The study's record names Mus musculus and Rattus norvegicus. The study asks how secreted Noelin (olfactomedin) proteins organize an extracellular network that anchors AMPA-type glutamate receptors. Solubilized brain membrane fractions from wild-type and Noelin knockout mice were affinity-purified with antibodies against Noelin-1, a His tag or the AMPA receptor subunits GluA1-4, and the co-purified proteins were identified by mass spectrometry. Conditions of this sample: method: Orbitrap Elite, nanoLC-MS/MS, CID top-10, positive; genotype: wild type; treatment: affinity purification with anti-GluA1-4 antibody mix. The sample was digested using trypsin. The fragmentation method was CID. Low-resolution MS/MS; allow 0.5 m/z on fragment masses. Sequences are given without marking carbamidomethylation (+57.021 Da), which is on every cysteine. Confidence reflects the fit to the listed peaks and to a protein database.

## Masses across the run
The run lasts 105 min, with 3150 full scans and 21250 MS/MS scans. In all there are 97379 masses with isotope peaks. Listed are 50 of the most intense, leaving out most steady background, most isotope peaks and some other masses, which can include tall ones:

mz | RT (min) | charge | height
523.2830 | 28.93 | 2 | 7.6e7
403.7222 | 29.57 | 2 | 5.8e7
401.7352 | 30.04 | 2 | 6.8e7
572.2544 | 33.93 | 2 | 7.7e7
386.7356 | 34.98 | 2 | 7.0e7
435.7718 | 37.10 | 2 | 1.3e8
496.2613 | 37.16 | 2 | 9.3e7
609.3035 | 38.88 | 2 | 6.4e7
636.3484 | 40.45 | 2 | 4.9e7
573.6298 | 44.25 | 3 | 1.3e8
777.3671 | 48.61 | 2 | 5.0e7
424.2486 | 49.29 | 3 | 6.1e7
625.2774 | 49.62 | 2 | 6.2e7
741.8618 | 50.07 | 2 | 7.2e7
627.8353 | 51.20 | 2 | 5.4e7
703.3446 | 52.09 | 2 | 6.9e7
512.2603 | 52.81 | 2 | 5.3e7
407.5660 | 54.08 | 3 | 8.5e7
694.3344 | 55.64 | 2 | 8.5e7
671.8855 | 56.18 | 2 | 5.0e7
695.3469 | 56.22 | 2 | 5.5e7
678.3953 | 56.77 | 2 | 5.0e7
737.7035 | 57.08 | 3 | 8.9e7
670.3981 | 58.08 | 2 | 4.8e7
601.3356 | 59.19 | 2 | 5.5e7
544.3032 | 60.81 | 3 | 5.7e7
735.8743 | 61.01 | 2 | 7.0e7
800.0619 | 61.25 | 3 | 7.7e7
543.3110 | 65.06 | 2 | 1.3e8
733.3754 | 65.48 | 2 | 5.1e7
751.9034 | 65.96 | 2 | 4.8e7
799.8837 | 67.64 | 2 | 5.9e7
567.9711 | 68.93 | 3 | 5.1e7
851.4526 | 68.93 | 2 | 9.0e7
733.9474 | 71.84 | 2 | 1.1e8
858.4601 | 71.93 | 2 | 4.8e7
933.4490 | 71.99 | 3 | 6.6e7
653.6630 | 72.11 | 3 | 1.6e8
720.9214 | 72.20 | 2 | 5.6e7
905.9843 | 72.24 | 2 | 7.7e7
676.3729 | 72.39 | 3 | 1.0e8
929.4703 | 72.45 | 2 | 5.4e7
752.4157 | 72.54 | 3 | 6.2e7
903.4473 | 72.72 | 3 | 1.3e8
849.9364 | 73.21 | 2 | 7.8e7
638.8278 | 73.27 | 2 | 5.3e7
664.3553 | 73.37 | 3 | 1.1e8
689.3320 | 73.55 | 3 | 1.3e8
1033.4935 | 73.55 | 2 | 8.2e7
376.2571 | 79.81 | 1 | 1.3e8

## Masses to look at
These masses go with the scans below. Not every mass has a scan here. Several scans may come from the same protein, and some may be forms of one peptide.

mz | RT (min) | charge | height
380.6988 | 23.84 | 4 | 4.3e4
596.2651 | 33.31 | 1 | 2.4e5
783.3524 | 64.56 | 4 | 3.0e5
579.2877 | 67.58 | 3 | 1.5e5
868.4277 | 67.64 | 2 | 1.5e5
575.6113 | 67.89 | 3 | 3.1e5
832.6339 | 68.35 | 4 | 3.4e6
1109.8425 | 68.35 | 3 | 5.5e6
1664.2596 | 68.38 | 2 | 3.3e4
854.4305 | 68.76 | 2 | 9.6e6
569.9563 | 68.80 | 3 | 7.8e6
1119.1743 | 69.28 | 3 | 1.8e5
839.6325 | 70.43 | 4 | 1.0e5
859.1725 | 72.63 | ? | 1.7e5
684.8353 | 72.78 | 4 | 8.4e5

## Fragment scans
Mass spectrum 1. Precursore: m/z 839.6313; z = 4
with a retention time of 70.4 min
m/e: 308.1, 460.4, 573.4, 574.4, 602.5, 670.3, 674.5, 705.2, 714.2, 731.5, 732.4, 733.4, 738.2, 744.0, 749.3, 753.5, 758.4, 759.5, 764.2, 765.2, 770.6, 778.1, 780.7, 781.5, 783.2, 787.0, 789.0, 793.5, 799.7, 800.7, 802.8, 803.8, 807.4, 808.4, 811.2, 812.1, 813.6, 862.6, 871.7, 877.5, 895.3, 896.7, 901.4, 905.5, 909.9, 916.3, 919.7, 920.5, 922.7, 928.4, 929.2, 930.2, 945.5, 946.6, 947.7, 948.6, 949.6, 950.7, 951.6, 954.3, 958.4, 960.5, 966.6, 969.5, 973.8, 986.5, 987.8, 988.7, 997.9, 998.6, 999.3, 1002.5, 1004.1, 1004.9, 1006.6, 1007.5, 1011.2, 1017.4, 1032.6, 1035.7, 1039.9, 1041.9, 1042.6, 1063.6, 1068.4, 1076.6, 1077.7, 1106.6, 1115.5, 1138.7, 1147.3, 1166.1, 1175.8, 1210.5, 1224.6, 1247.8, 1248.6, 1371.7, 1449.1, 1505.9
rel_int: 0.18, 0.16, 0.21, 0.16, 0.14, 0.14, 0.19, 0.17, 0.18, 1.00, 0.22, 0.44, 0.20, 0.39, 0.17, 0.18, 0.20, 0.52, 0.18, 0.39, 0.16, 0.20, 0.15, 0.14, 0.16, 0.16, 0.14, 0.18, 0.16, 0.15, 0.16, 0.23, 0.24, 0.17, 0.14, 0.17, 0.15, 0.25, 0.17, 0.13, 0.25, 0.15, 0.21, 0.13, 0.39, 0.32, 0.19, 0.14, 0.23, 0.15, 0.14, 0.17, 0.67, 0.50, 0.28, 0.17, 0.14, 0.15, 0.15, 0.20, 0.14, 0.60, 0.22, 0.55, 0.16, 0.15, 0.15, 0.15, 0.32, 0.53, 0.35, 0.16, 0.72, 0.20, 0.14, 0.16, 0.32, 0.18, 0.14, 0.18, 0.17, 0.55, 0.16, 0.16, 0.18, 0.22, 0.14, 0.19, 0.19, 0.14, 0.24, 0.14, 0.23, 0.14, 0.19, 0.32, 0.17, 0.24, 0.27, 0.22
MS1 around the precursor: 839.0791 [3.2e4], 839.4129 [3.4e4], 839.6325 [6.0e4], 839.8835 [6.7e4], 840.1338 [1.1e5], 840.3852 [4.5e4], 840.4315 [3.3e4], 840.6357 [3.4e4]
Interpreted peaks: 460.4 [y4], 573.4 [y5], 674.5 [y6], 731.5 [y7], 862.6 [y8], 919.7 [y9], 1006.6 [y10], 1063.6 [y11], 958.4 [y20²⁺], 954.3 [b16²⁺], 1011.2 [b17²⁺], 1147.3 [b21²⁺], 1175.8 [b22²⁺], 1247.8 [b24²⁺], 945.5 [b16-H2O²⁺], 732.4 [y7 iso1]
Best candidate: ESESCDCLQGFQLTHS[Formyl]LGGGTGSGMGTLLISK, probability 55%; alternatively ESESCDCLQGFQLT[Formyl]HSLGGGTGSGMGTLLISK, probability 15%; alternatively ESESCDCLQGFQLTHSLGGGT[Formyl]GSGMGTLLISK, probability 5%
Protein: Tubulin beta-2A chain (Tubb2a, Q7TMM9) (or a close relative), if the peptide is right

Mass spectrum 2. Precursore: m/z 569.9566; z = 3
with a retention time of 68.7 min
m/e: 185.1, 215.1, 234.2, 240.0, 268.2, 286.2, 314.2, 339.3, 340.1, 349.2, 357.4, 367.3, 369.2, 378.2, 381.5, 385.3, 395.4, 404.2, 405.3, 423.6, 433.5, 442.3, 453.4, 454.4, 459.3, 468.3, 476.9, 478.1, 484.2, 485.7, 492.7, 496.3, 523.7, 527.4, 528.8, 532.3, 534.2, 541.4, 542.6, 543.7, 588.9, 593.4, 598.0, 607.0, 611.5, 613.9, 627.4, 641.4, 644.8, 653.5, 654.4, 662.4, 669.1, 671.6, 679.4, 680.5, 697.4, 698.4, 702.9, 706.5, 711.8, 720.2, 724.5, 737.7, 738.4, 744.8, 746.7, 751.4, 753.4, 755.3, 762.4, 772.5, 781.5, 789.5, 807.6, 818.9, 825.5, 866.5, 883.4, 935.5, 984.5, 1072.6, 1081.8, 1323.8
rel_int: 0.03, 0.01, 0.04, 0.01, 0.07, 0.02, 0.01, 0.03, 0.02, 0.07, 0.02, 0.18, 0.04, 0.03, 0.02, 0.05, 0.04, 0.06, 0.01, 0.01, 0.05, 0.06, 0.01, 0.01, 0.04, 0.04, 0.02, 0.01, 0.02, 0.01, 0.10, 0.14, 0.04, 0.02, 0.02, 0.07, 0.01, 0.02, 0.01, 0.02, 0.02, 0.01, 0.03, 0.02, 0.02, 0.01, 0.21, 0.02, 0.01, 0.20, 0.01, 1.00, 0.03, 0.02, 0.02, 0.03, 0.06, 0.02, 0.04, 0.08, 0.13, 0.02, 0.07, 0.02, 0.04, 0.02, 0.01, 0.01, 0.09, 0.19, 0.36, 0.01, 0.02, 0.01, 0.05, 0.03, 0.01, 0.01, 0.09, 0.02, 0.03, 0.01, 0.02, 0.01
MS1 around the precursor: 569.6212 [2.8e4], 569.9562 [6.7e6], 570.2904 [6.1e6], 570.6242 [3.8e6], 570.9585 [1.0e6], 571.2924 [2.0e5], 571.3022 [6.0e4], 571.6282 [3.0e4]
Interpreted peaks: 234.2 [y2], 349.2 [y3], 496.3 [y4], 627.4 [y5], 755.3 [y6], 378.2 [y6²⁺], 883.4 [y7], 442.3 [y7²⁺], 984.5 [y8], 492.7 [y8²⁺], 662.4 [y11²⁺], 711.8 [y12²⁺], 762.4 [y13²⁺], 818.9 [y14²⁺], 185.1 [b2], 385.3 [b4], 611.5 [b6], 724.5 [b7], 825.5 [b8], 541.4 [b10²⁺], 607.0 [b11²⁺], 680.5 [b12²⁺], 781.5 [b14²⁺], 653.5 [y11-H2O²⁺], 702.9 [y12-H2O²⁺], 753.4 [y13-H2O²⁺], 268.2 [b3-H2O], 367.3 [b4-H2O], 706.5 [b7-H2O], 468.3 [b9-H2O²⁺], 532.3 [b10-H2O²⁺], 598.0 [b11-H2O²⁺]
Best candidate: ALTVPELTQQMFDSK, probability 99%
Protein: Tubulin beta-2A chain (Tubb2a, Q7TMM9) (or a close relative)

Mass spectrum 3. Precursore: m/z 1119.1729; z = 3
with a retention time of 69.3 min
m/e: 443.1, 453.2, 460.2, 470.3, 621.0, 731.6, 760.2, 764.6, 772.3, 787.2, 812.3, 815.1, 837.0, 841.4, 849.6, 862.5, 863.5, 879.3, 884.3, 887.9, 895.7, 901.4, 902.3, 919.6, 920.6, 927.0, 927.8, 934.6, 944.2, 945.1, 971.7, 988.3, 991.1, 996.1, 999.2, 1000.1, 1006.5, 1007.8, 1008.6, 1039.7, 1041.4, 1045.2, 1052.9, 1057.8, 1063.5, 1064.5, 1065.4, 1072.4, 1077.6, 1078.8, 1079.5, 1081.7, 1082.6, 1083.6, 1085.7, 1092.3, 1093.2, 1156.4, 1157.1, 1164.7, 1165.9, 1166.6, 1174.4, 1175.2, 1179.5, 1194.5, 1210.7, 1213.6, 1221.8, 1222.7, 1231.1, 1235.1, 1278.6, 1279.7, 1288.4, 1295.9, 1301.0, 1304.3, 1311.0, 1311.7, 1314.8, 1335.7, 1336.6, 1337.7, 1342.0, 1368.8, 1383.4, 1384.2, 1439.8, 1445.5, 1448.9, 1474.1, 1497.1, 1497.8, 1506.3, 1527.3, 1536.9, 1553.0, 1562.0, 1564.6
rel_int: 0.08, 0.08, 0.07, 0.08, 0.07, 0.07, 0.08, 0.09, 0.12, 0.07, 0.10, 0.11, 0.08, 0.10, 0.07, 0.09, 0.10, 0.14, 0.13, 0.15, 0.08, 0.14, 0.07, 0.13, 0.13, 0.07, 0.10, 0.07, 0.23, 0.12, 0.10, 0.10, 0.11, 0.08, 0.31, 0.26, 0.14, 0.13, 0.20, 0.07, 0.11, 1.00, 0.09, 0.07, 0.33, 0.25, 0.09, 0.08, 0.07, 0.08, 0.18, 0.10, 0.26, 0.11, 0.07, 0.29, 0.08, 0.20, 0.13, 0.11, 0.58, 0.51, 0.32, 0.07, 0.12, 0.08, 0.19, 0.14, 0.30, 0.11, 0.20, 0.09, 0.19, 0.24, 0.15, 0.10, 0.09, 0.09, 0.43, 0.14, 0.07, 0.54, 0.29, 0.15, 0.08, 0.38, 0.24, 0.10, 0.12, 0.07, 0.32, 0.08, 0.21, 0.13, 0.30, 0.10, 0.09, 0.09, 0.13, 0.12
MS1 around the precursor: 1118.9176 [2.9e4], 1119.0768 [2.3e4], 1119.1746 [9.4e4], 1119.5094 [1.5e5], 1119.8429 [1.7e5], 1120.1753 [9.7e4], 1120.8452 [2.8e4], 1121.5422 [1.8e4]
Interpreted peaks: 731.6 [y7], 862.5 [y8], 919.6 [y9], 1006.5 [y10], 1063.5 [y11], 1164.7 [y12], 1221.8 [y13], 1278.6 [y14], 1335.7 [y15], 837.0 [y18²⁺], 887.9 [y19²⁺], 944.2 [y20²⁺], 1081.7 [y22²⁺], 1174.4 [y24²⁺], 1311.0 [y26²⁺], 621.0 [b5], 1194.5 [b10], 1039.7 [b18²⁺], 1562.0 [b30²⁺], 999.2 [y21-H2O²⁺], 1564.6 [b13-H2O], 1166.6 [b22-H2O²⁺], 1448.9 [b28²⁺ or y16], 1064.5 [y11 iso1], 1222.7 [y13 iso1], 1336.6 [y15 iso1]
Best candidate: ES[Formyl]ESCDCLQGFQLTHSLGGGTGSGMGTLLISK, probability 40%; alternatively ESES[Formyl]CDCLQGFQLTHSLGGGTGSGMGTLLISK, probability 40%; alternatively [Formyl]-ESESCDCLQGFQLTHSLGGGTGSGMGTLLISK, probability 10%
Protein: Tubulin beta-2A chain (Tubb2a, Q7TMM9) (or a close relative)

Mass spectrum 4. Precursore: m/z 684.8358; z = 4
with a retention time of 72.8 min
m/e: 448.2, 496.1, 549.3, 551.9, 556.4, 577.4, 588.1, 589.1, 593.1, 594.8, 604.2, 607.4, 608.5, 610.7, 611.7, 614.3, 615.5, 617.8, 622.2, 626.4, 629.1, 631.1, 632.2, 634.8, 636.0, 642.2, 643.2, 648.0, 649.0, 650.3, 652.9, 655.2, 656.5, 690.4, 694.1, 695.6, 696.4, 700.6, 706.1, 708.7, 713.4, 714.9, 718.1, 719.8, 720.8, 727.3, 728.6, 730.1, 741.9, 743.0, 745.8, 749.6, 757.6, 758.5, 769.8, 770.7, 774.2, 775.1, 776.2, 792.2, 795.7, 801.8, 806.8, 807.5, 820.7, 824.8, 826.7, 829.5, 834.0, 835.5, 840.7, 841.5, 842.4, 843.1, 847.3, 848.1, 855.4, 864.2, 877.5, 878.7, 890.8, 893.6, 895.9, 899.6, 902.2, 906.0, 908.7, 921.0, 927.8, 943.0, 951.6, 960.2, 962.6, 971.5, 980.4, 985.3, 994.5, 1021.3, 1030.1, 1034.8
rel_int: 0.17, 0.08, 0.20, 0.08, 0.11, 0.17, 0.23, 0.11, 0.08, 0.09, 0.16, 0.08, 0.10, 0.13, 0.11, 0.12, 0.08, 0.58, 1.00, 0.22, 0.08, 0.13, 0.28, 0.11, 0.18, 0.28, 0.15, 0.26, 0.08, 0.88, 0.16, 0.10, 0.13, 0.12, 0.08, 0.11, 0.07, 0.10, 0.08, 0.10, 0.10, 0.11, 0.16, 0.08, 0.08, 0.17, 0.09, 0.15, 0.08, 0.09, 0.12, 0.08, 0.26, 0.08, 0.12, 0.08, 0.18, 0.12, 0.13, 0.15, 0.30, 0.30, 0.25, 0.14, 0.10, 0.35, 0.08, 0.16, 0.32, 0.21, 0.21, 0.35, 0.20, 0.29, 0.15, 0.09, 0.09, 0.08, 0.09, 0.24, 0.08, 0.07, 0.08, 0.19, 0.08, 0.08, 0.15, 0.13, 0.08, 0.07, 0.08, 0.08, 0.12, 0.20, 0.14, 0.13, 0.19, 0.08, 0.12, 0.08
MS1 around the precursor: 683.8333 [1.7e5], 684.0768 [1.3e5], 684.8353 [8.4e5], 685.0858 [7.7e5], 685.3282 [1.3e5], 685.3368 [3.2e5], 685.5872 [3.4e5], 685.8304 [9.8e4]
Interpreted peaks: none
Best candidate: no peptide assigned

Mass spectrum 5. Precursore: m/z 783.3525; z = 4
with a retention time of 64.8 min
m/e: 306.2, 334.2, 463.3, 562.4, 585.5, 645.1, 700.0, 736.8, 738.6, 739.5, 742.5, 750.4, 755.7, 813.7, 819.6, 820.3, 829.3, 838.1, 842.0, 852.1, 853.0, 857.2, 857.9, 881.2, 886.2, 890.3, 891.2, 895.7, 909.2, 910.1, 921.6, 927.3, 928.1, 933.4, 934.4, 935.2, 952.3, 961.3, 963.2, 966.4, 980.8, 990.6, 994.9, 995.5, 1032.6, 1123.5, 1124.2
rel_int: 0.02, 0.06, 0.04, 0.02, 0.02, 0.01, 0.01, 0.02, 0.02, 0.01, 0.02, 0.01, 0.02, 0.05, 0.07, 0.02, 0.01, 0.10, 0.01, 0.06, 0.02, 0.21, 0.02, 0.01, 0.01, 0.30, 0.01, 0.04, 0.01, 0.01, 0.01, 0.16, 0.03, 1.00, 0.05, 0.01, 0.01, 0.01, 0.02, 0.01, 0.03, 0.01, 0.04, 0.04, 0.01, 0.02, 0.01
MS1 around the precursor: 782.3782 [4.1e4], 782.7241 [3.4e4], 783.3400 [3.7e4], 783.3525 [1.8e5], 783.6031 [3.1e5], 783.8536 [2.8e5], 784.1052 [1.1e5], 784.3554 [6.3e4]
Interpreted peaks: none
Best candidate: not identified

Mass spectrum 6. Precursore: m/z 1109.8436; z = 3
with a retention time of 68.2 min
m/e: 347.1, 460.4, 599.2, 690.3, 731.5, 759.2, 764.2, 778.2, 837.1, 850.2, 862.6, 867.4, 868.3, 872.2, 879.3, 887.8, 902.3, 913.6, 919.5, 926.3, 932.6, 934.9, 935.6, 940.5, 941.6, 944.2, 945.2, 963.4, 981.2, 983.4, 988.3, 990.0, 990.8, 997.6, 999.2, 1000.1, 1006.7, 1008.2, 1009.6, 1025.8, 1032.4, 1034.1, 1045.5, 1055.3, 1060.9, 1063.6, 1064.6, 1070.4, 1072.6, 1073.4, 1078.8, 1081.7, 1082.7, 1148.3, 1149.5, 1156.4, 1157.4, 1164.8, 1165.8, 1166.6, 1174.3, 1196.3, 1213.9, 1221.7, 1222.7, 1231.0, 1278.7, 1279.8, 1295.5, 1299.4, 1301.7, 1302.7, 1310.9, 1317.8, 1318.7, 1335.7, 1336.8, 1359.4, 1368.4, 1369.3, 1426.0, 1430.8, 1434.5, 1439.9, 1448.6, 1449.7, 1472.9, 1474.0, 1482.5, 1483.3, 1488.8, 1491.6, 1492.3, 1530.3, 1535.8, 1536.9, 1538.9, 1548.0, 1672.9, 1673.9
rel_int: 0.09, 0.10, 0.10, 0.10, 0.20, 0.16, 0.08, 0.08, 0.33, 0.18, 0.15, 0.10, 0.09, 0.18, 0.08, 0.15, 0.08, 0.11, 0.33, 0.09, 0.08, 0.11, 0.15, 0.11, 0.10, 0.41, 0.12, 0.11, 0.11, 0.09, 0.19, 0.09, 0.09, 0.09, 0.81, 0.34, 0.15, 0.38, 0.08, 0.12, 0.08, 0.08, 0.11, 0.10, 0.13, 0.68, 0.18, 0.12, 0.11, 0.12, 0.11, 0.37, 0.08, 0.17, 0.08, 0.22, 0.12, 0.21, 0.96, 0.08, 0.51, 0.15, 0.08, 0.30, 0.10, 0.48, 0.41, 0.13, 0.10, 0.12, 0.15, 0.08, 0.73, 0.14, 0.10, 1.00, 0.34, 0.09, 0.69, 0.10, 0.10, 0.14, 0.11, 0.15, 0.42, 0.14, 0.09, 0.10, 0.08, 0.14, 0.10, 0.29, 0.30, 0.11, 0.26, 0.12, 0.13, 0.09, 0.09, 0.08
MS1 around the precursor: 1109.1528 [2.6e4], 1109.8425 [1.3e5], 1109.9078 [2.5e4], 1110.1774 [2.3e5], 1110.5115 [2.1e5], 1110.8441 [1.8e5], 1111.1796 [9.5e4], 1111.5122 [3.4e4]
Interpreted peaks: 347.1 [y3], 460.4 [y4], 731.5 [y7], 862.6 [y8], 919.5 [y9], 1006.7 [y10], 1063.6 [y11], 1221.7 [y13], 1278.7 [y14], 1335.7 [y15], 1535.8 [y17], 1672.9 [y18], 837.1 [y18²⁺], 944.2 [y20²⁺], 1008.2 [y21²⁺], 1081.7 [y22²⁺], 1174.3 [y24²⁺], 1231.0 [y25²⁺], 1310.9 [y26²⁺], 1368.4 [y27²⁺], 778.2 [b13²⁺], 940.5 [b16²⁺], 1025.8 [b18²⁺], 1299.4 [b25²⁺], 1434.5 [b28²⁺], 1430.8 [y16-H2O], 879.3 [y19-NH3²⁺], 850.2 [b7-H2O], 1448.6 [y28²⁺ or y16], 1491.6 [y29²⁺ or b29²⁺], 1548.0 [b30²⁺ or y30-NH3²⁺], 1064.6 [y11 iso1], 1222.7 [y13 iso1], 1279.8 [y14 iso1], 1336.8 [y15 iso1], 1536.9 [y17 iso1], 1673.9 [y18 iso1]
Best candidate: ESESCDCLQGFQLTHSLGGGTGSGMGTLLISK, probability 99%
Protein: Tubulin beta-2A chain (Tubb2a, Q7TMM9) (or a close relative)

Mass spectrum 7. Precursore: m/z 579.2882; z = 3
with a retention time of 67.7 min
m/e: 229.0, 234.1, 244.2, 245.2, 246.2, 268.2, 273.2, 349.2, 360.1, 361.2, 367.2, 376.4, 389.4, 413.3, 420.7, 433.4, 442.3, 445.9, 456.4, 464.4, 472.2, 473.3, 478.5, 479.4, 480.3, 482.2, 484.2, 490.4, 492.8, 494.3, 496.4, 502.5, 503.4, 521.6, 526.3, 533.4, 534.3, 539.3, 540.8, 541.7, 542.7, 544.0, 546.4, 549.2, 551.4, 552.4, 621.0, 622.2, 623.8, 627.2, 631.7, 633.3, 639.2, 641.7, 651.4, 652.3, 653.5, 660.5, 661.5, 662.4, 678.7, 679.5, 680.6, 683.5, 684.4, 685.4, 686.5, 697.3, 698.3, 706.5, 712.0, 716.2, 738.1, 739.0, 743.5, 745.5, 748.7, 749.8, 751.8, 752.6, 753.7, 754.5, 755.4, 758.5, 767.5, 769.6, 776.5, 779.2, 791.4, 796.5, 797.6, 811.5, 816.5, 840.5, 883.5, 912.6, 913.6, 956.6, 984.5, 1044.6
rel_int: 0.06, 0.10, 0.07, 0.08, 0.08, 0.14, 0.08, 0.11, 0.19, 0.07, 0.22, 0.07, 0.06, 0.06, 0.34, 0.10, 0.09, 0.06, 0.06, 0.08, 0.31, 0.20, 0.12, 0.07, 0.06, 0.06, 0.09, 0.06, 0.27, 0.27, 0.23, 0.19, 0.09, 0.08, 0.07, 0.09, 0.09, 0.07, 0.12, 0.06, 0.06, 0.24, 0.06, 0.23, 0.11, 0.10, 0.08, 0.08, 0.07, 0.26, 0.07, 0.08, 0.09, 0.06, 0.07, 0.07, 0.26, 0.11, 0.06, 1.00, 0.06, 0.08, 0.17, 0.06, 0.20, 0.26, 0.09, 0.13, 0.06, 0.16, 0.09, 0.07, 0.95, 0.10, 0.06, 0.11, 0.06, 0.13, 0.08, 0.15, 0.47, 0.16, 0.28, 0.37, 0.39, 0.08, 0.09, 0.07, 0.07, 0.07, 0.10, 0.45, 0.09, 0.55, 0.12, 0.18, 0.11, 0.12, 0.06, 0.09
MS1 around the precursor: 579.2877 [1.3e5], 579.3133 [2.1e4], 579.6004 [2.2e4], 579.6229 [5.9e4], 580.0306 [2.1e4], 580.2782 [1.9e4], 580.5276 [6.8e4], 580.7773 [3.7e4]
Against scan 2, the neutral mass is about 27.99 Da heavier. Recurring here: that scan's y5, y6, y7, y7²⁺, y8, y8²⁺, y11²⁺ and y12²⁺. Shifted by that mass, divided by the ion's charge: that scan's b4 to 413.3, b6 to 639.2, b11²⁺ to 621.0, y13²⁺ to 776.5.
Interpreted peaks: 234.1 [y2], 349.2 [y3], 496.4 [y4], 627.2 [y5], 755.4 [y6], 883.5 [y7], 442.3 [y7²⁺], 984.5 [y8], 492.8 [y8²⁺], 549.2 [y9²⁺], 662.4 [y11²⁺], 712.0 [y12²⁺], 776.5 [y13²⁺], 413.3 [b4], 639.2 [b6], 621.0 [b11²⁺], 767.5 [y13-H2O²⁺]
Best candidate: ALT[Formyl]VPELTQQMFDSK, probability 55%; alternatively [Formyl]-ALTVPELTQQMFDSK, probability 25%
Protein: Tubulin beta-2A chain (Tubb2a, Q7TMM9) (or a close relative)

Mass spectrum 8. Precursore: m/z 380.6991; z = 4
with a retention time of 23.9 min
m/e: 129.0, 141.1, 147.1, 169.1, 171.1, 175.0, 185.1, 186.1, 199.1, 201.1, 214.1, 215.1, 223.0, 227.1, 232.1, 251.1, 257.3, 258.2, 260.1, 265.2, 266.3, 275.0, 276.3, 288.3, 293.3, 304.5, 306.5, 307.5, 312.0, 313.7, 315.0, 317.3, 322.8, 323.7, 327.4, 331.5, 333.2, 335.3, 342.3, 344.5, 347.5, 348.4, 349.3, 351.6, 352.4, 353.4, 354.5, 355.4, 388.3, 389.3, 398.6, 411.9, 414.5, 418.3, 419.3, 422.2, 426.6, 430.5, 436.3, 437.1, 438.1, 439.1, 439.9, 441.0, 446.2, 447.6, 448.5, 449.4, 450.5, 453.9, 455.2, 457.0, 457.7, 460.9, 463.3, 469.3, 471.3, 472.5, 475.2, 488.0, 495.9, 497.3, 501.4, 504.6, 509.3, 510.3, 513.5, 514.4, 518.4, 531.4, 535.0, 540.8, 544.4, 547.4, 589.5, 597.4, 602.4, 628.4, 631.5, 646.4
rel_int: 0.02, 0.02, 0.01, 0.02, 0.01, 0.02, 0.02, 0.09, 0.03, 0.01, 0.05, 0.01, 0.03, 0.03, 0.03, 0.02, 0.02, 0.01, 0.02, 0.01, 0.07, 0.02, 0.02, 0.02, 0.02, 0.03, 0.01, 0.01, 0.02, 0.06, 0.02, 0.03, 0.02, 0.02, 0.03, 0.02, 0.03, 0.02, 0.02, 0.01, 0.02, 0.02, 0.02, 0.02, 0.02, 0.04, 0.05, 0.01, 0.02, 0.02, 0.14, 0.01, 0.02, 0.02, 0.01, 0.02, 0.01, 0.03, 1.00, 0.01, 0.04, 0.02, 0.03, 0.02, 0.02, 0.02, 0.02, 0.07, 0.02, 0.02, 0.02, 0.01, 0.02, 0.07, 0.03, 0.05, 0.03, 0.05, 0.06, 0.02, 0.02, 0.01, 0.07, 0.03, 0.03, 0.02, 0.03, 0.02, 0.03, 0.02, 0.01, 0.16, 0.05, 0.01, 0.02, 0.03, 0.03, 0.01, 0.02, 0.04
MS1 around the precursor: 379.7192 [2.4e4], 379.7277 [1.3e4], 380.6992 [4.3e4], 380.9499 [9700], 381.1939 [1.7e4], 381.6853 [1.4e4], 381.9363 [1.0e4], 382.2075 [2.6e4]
Interpreted peaks: none
Best candidate: no peptide assigned

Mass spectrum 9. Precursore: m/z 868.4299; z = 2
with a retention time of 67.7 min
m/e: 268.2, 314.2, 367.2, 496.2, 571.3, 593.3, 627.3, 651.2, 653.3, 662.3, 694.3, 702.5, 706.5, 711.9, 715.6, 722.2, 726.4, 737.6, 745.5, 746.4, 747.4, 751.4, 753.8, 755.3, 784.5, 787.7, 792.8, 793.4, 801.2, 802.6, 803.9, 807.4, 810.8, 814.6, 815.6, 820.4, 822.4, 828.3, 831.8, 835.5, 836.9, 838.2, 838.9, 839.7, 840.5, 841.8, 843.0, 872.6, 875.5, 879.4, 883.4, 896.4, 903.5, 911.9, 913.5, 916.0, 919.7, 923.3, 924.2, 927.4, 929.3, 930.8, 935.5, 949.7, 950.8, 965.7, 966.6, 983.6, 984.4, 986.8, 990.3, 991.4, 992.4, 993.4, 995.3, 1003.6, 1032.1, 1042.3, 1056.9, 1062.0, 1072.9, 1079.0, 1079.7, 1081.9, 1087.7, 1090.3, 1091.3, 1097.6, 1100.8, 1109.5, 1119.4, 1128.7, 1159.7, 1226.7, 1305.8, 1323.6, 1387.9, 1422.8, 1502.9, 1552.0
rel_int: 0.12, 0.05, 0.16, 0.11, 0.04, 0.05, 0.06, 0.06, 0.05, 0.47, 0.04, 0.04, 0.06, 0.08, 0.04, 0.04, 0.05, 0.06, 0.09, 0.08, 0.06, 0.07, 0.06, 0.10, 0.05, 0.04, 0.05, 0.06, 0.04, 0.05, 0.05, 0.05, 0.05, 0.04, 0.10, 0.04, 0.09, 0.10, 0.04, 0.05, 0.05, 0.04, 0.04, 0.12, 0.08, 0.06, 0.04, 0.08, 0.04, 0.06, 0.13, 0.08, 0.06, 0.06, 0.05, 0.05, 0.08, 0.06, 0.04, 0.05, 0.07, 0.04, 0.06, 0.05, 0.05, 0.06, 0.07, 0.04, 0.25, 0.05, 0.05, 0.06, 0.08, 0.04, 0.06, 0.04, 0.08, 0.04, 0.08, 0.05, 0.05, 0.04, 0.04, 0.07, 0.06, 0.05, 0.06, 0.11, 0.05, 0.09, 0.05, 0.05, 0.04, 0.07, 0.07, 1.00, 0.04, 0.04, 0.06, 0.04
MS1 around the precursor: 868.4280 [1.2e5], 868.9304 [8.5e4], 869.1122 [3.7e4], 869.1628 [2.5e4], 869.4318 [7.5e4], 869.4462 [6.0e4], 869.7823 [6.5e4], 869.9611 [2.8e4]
Compared with scan 2, this peptide measures about 28.00 Da heavier. Recurring here: scan 2's y4, y5, y6, y7, y8 and y11²⁺.
Interpreted peaks: 496.2 [y4], 627.3 [y5], 755.3 [y6], 883.4 [y7], 984.4 [y8], 1097.6 [y9], 1323.6 [y11], 662.3 [y11²⁺], 1422.8 [y12], 314.2 [b3], 1109.5 [b10], 835.5 [b8-H2O]
Best candidate: [Formyl]-ALTVPELTQQMFDSK, probability 60%; alternatively ALT[Formyl]VPELTQQMFDSK, probability 30%
Protein: Tubulin beta-2A chain (Tubb2a, Q7TMM9) (or a close relative)

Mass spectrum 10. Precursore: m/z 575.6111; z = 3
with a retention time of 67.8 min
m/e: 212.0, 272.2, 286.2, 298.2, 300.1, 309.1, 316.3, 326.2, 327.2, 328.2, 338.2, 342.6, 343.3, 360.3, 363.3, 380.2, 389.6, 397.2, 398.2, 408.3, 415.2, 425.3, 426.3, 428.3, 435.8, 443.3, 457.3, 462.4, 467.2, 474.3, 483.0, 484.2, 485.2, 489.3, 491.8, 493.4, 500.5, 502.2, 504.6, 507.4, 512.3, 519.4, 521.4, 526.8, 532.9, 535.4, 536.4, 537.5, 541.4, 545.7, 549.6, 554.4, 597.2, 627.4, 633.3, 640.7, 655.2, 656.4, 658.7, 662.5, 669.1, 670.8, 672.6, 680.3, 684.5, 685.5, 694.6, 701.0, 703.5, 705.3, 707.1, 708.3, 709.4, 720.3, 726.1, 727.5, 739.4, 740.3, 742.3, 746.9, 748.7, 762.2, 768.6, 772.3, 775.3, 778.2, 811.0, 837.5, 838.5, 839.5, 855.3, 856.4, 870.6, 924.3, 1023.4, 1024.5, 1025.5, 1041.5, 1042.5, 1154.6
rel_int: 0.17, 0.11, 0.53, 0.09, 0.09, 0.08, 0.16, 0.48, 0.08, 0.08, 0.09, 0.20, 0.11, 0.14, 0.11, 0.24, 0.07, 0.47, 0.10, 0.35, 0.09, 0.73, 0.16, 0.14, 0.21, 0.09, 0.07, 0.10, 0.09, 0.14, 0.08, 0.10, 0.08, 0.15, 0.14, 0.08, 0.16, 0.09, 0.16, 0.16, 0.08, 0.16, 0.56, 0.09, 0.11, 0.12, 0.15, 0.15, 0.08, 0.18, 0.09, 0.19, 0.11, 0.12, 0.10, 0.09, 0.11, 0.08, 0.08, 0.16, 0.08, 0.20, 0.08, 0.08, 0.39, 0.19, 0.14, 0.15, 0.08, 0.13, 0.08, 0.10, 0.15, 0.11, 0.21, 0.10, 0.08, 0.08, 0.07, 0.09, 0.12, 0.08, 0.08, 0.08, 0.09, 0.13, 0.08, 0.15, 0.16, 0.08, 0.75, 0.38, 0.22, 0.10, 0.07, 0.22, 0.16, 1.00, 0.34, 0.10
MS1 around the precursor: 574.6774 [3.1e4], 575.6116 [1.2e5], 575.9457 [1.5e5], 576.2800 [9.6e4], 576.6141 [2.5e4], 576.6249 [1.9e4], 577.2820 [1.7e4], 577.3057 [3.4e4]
Interpreted peaks: 360.3 [y3], 474.3 [y4], 286.2 [y5²⁺], 684.5 [y6], 870.6 [y7], 435.8 [y7²⁺], 500.5 [y8²⁺], 705.3 [y11²⁺], 748.7 [y12²⁺], 627.4 [b5], 855.3 [b7], 428.3 [b7²⁺], 1041.5 [b8], 521.4 [b8²⁺], 1154.6 [b9], 457.3 [y4-NH3], 554.4 [y5-NH3], 1023.4 [b8-H2O], 512.3 [b8-H2O²⁺], 685.5 [y6 iso1], 856.4 [b7 iso1], 1042.5 [b8 iso1]
Best candidate: [Formyl]-NSSYFVEWIPNNVK, probability 45%; alternatively NS[Formyl]SYFVEWIPNNVK, probability 30%; alternatively NSS[Formyl]YFVEWIPNNVK, probability 10%
Protein: Tubulin beta-2A chain (Tubb2a, Q7TMM9) (or a close relative)

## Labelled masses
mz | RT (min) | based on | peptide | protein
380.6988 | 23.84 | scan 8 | unlabelled | -
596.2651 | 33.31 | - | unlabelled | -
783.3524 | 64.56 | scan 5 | unlabelled | -
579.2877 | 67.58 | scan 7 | ALT[Formyl]VPELTQQMFDSK (site uncertain) | Tubb2a (or a close relative)
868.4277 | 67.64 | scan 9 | [Formyl]-ALTVPELTQQMFDSK (site uncertain) | Tubb2a (or a close relative)
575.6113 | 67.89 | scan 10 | [Formyl]-NSSYFVEWIPNNVK (site uncertain) | Tubb2a (or a close relative)
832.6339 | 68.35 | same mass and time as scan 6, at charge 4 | ESESCDCLQGFQLTHSLGGGTGSGMGTLLISK | Tubb2a (or a close relative)
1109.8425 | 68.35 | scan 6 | ESESCDCLQGFQLTHSLGGGTGSGMGTLLISK | Tubb2a (or a close relative)
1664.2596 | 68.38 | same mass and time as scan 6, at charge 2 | ESESCDCLQGFQLTHSLGGGTGSGMGTLLISK | Tubb2a (or a close relative)
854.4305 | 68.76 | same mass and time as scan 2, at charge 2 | ALTVPELTQQMFDSK | Tubb2a (or a close relative)
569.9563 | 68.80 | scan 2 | ALTVPELTQQMFDSK | Tubb2a (or a close relative)
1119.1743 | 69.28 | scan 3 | ES[Formyl]ESCDCLQGFQLTHSLGGGTGSGMGTLLISK (site uncertain) | Tubb2a (or a close relative)
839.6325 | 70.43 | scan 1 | ESESCDCLQGFQLTHS[Formyl]LGGGTGSGMGTLLISK (uncertain) | Tubb2a (or a close relative), if the peptide is right
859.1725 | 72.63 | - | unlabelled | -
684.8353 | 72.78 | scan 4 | unlabelled | -

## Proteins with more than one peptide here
- Scans 2, 3, 6, 7, 9 and 10: 3 peptides of Tubulin beta-2A chain (Tubb2a, Q7TMM9). These scans cover residues 123-154, 283-297 and 337-350 of its 445 residues. Each could also come from a close relative. Scan 1 may belong here too.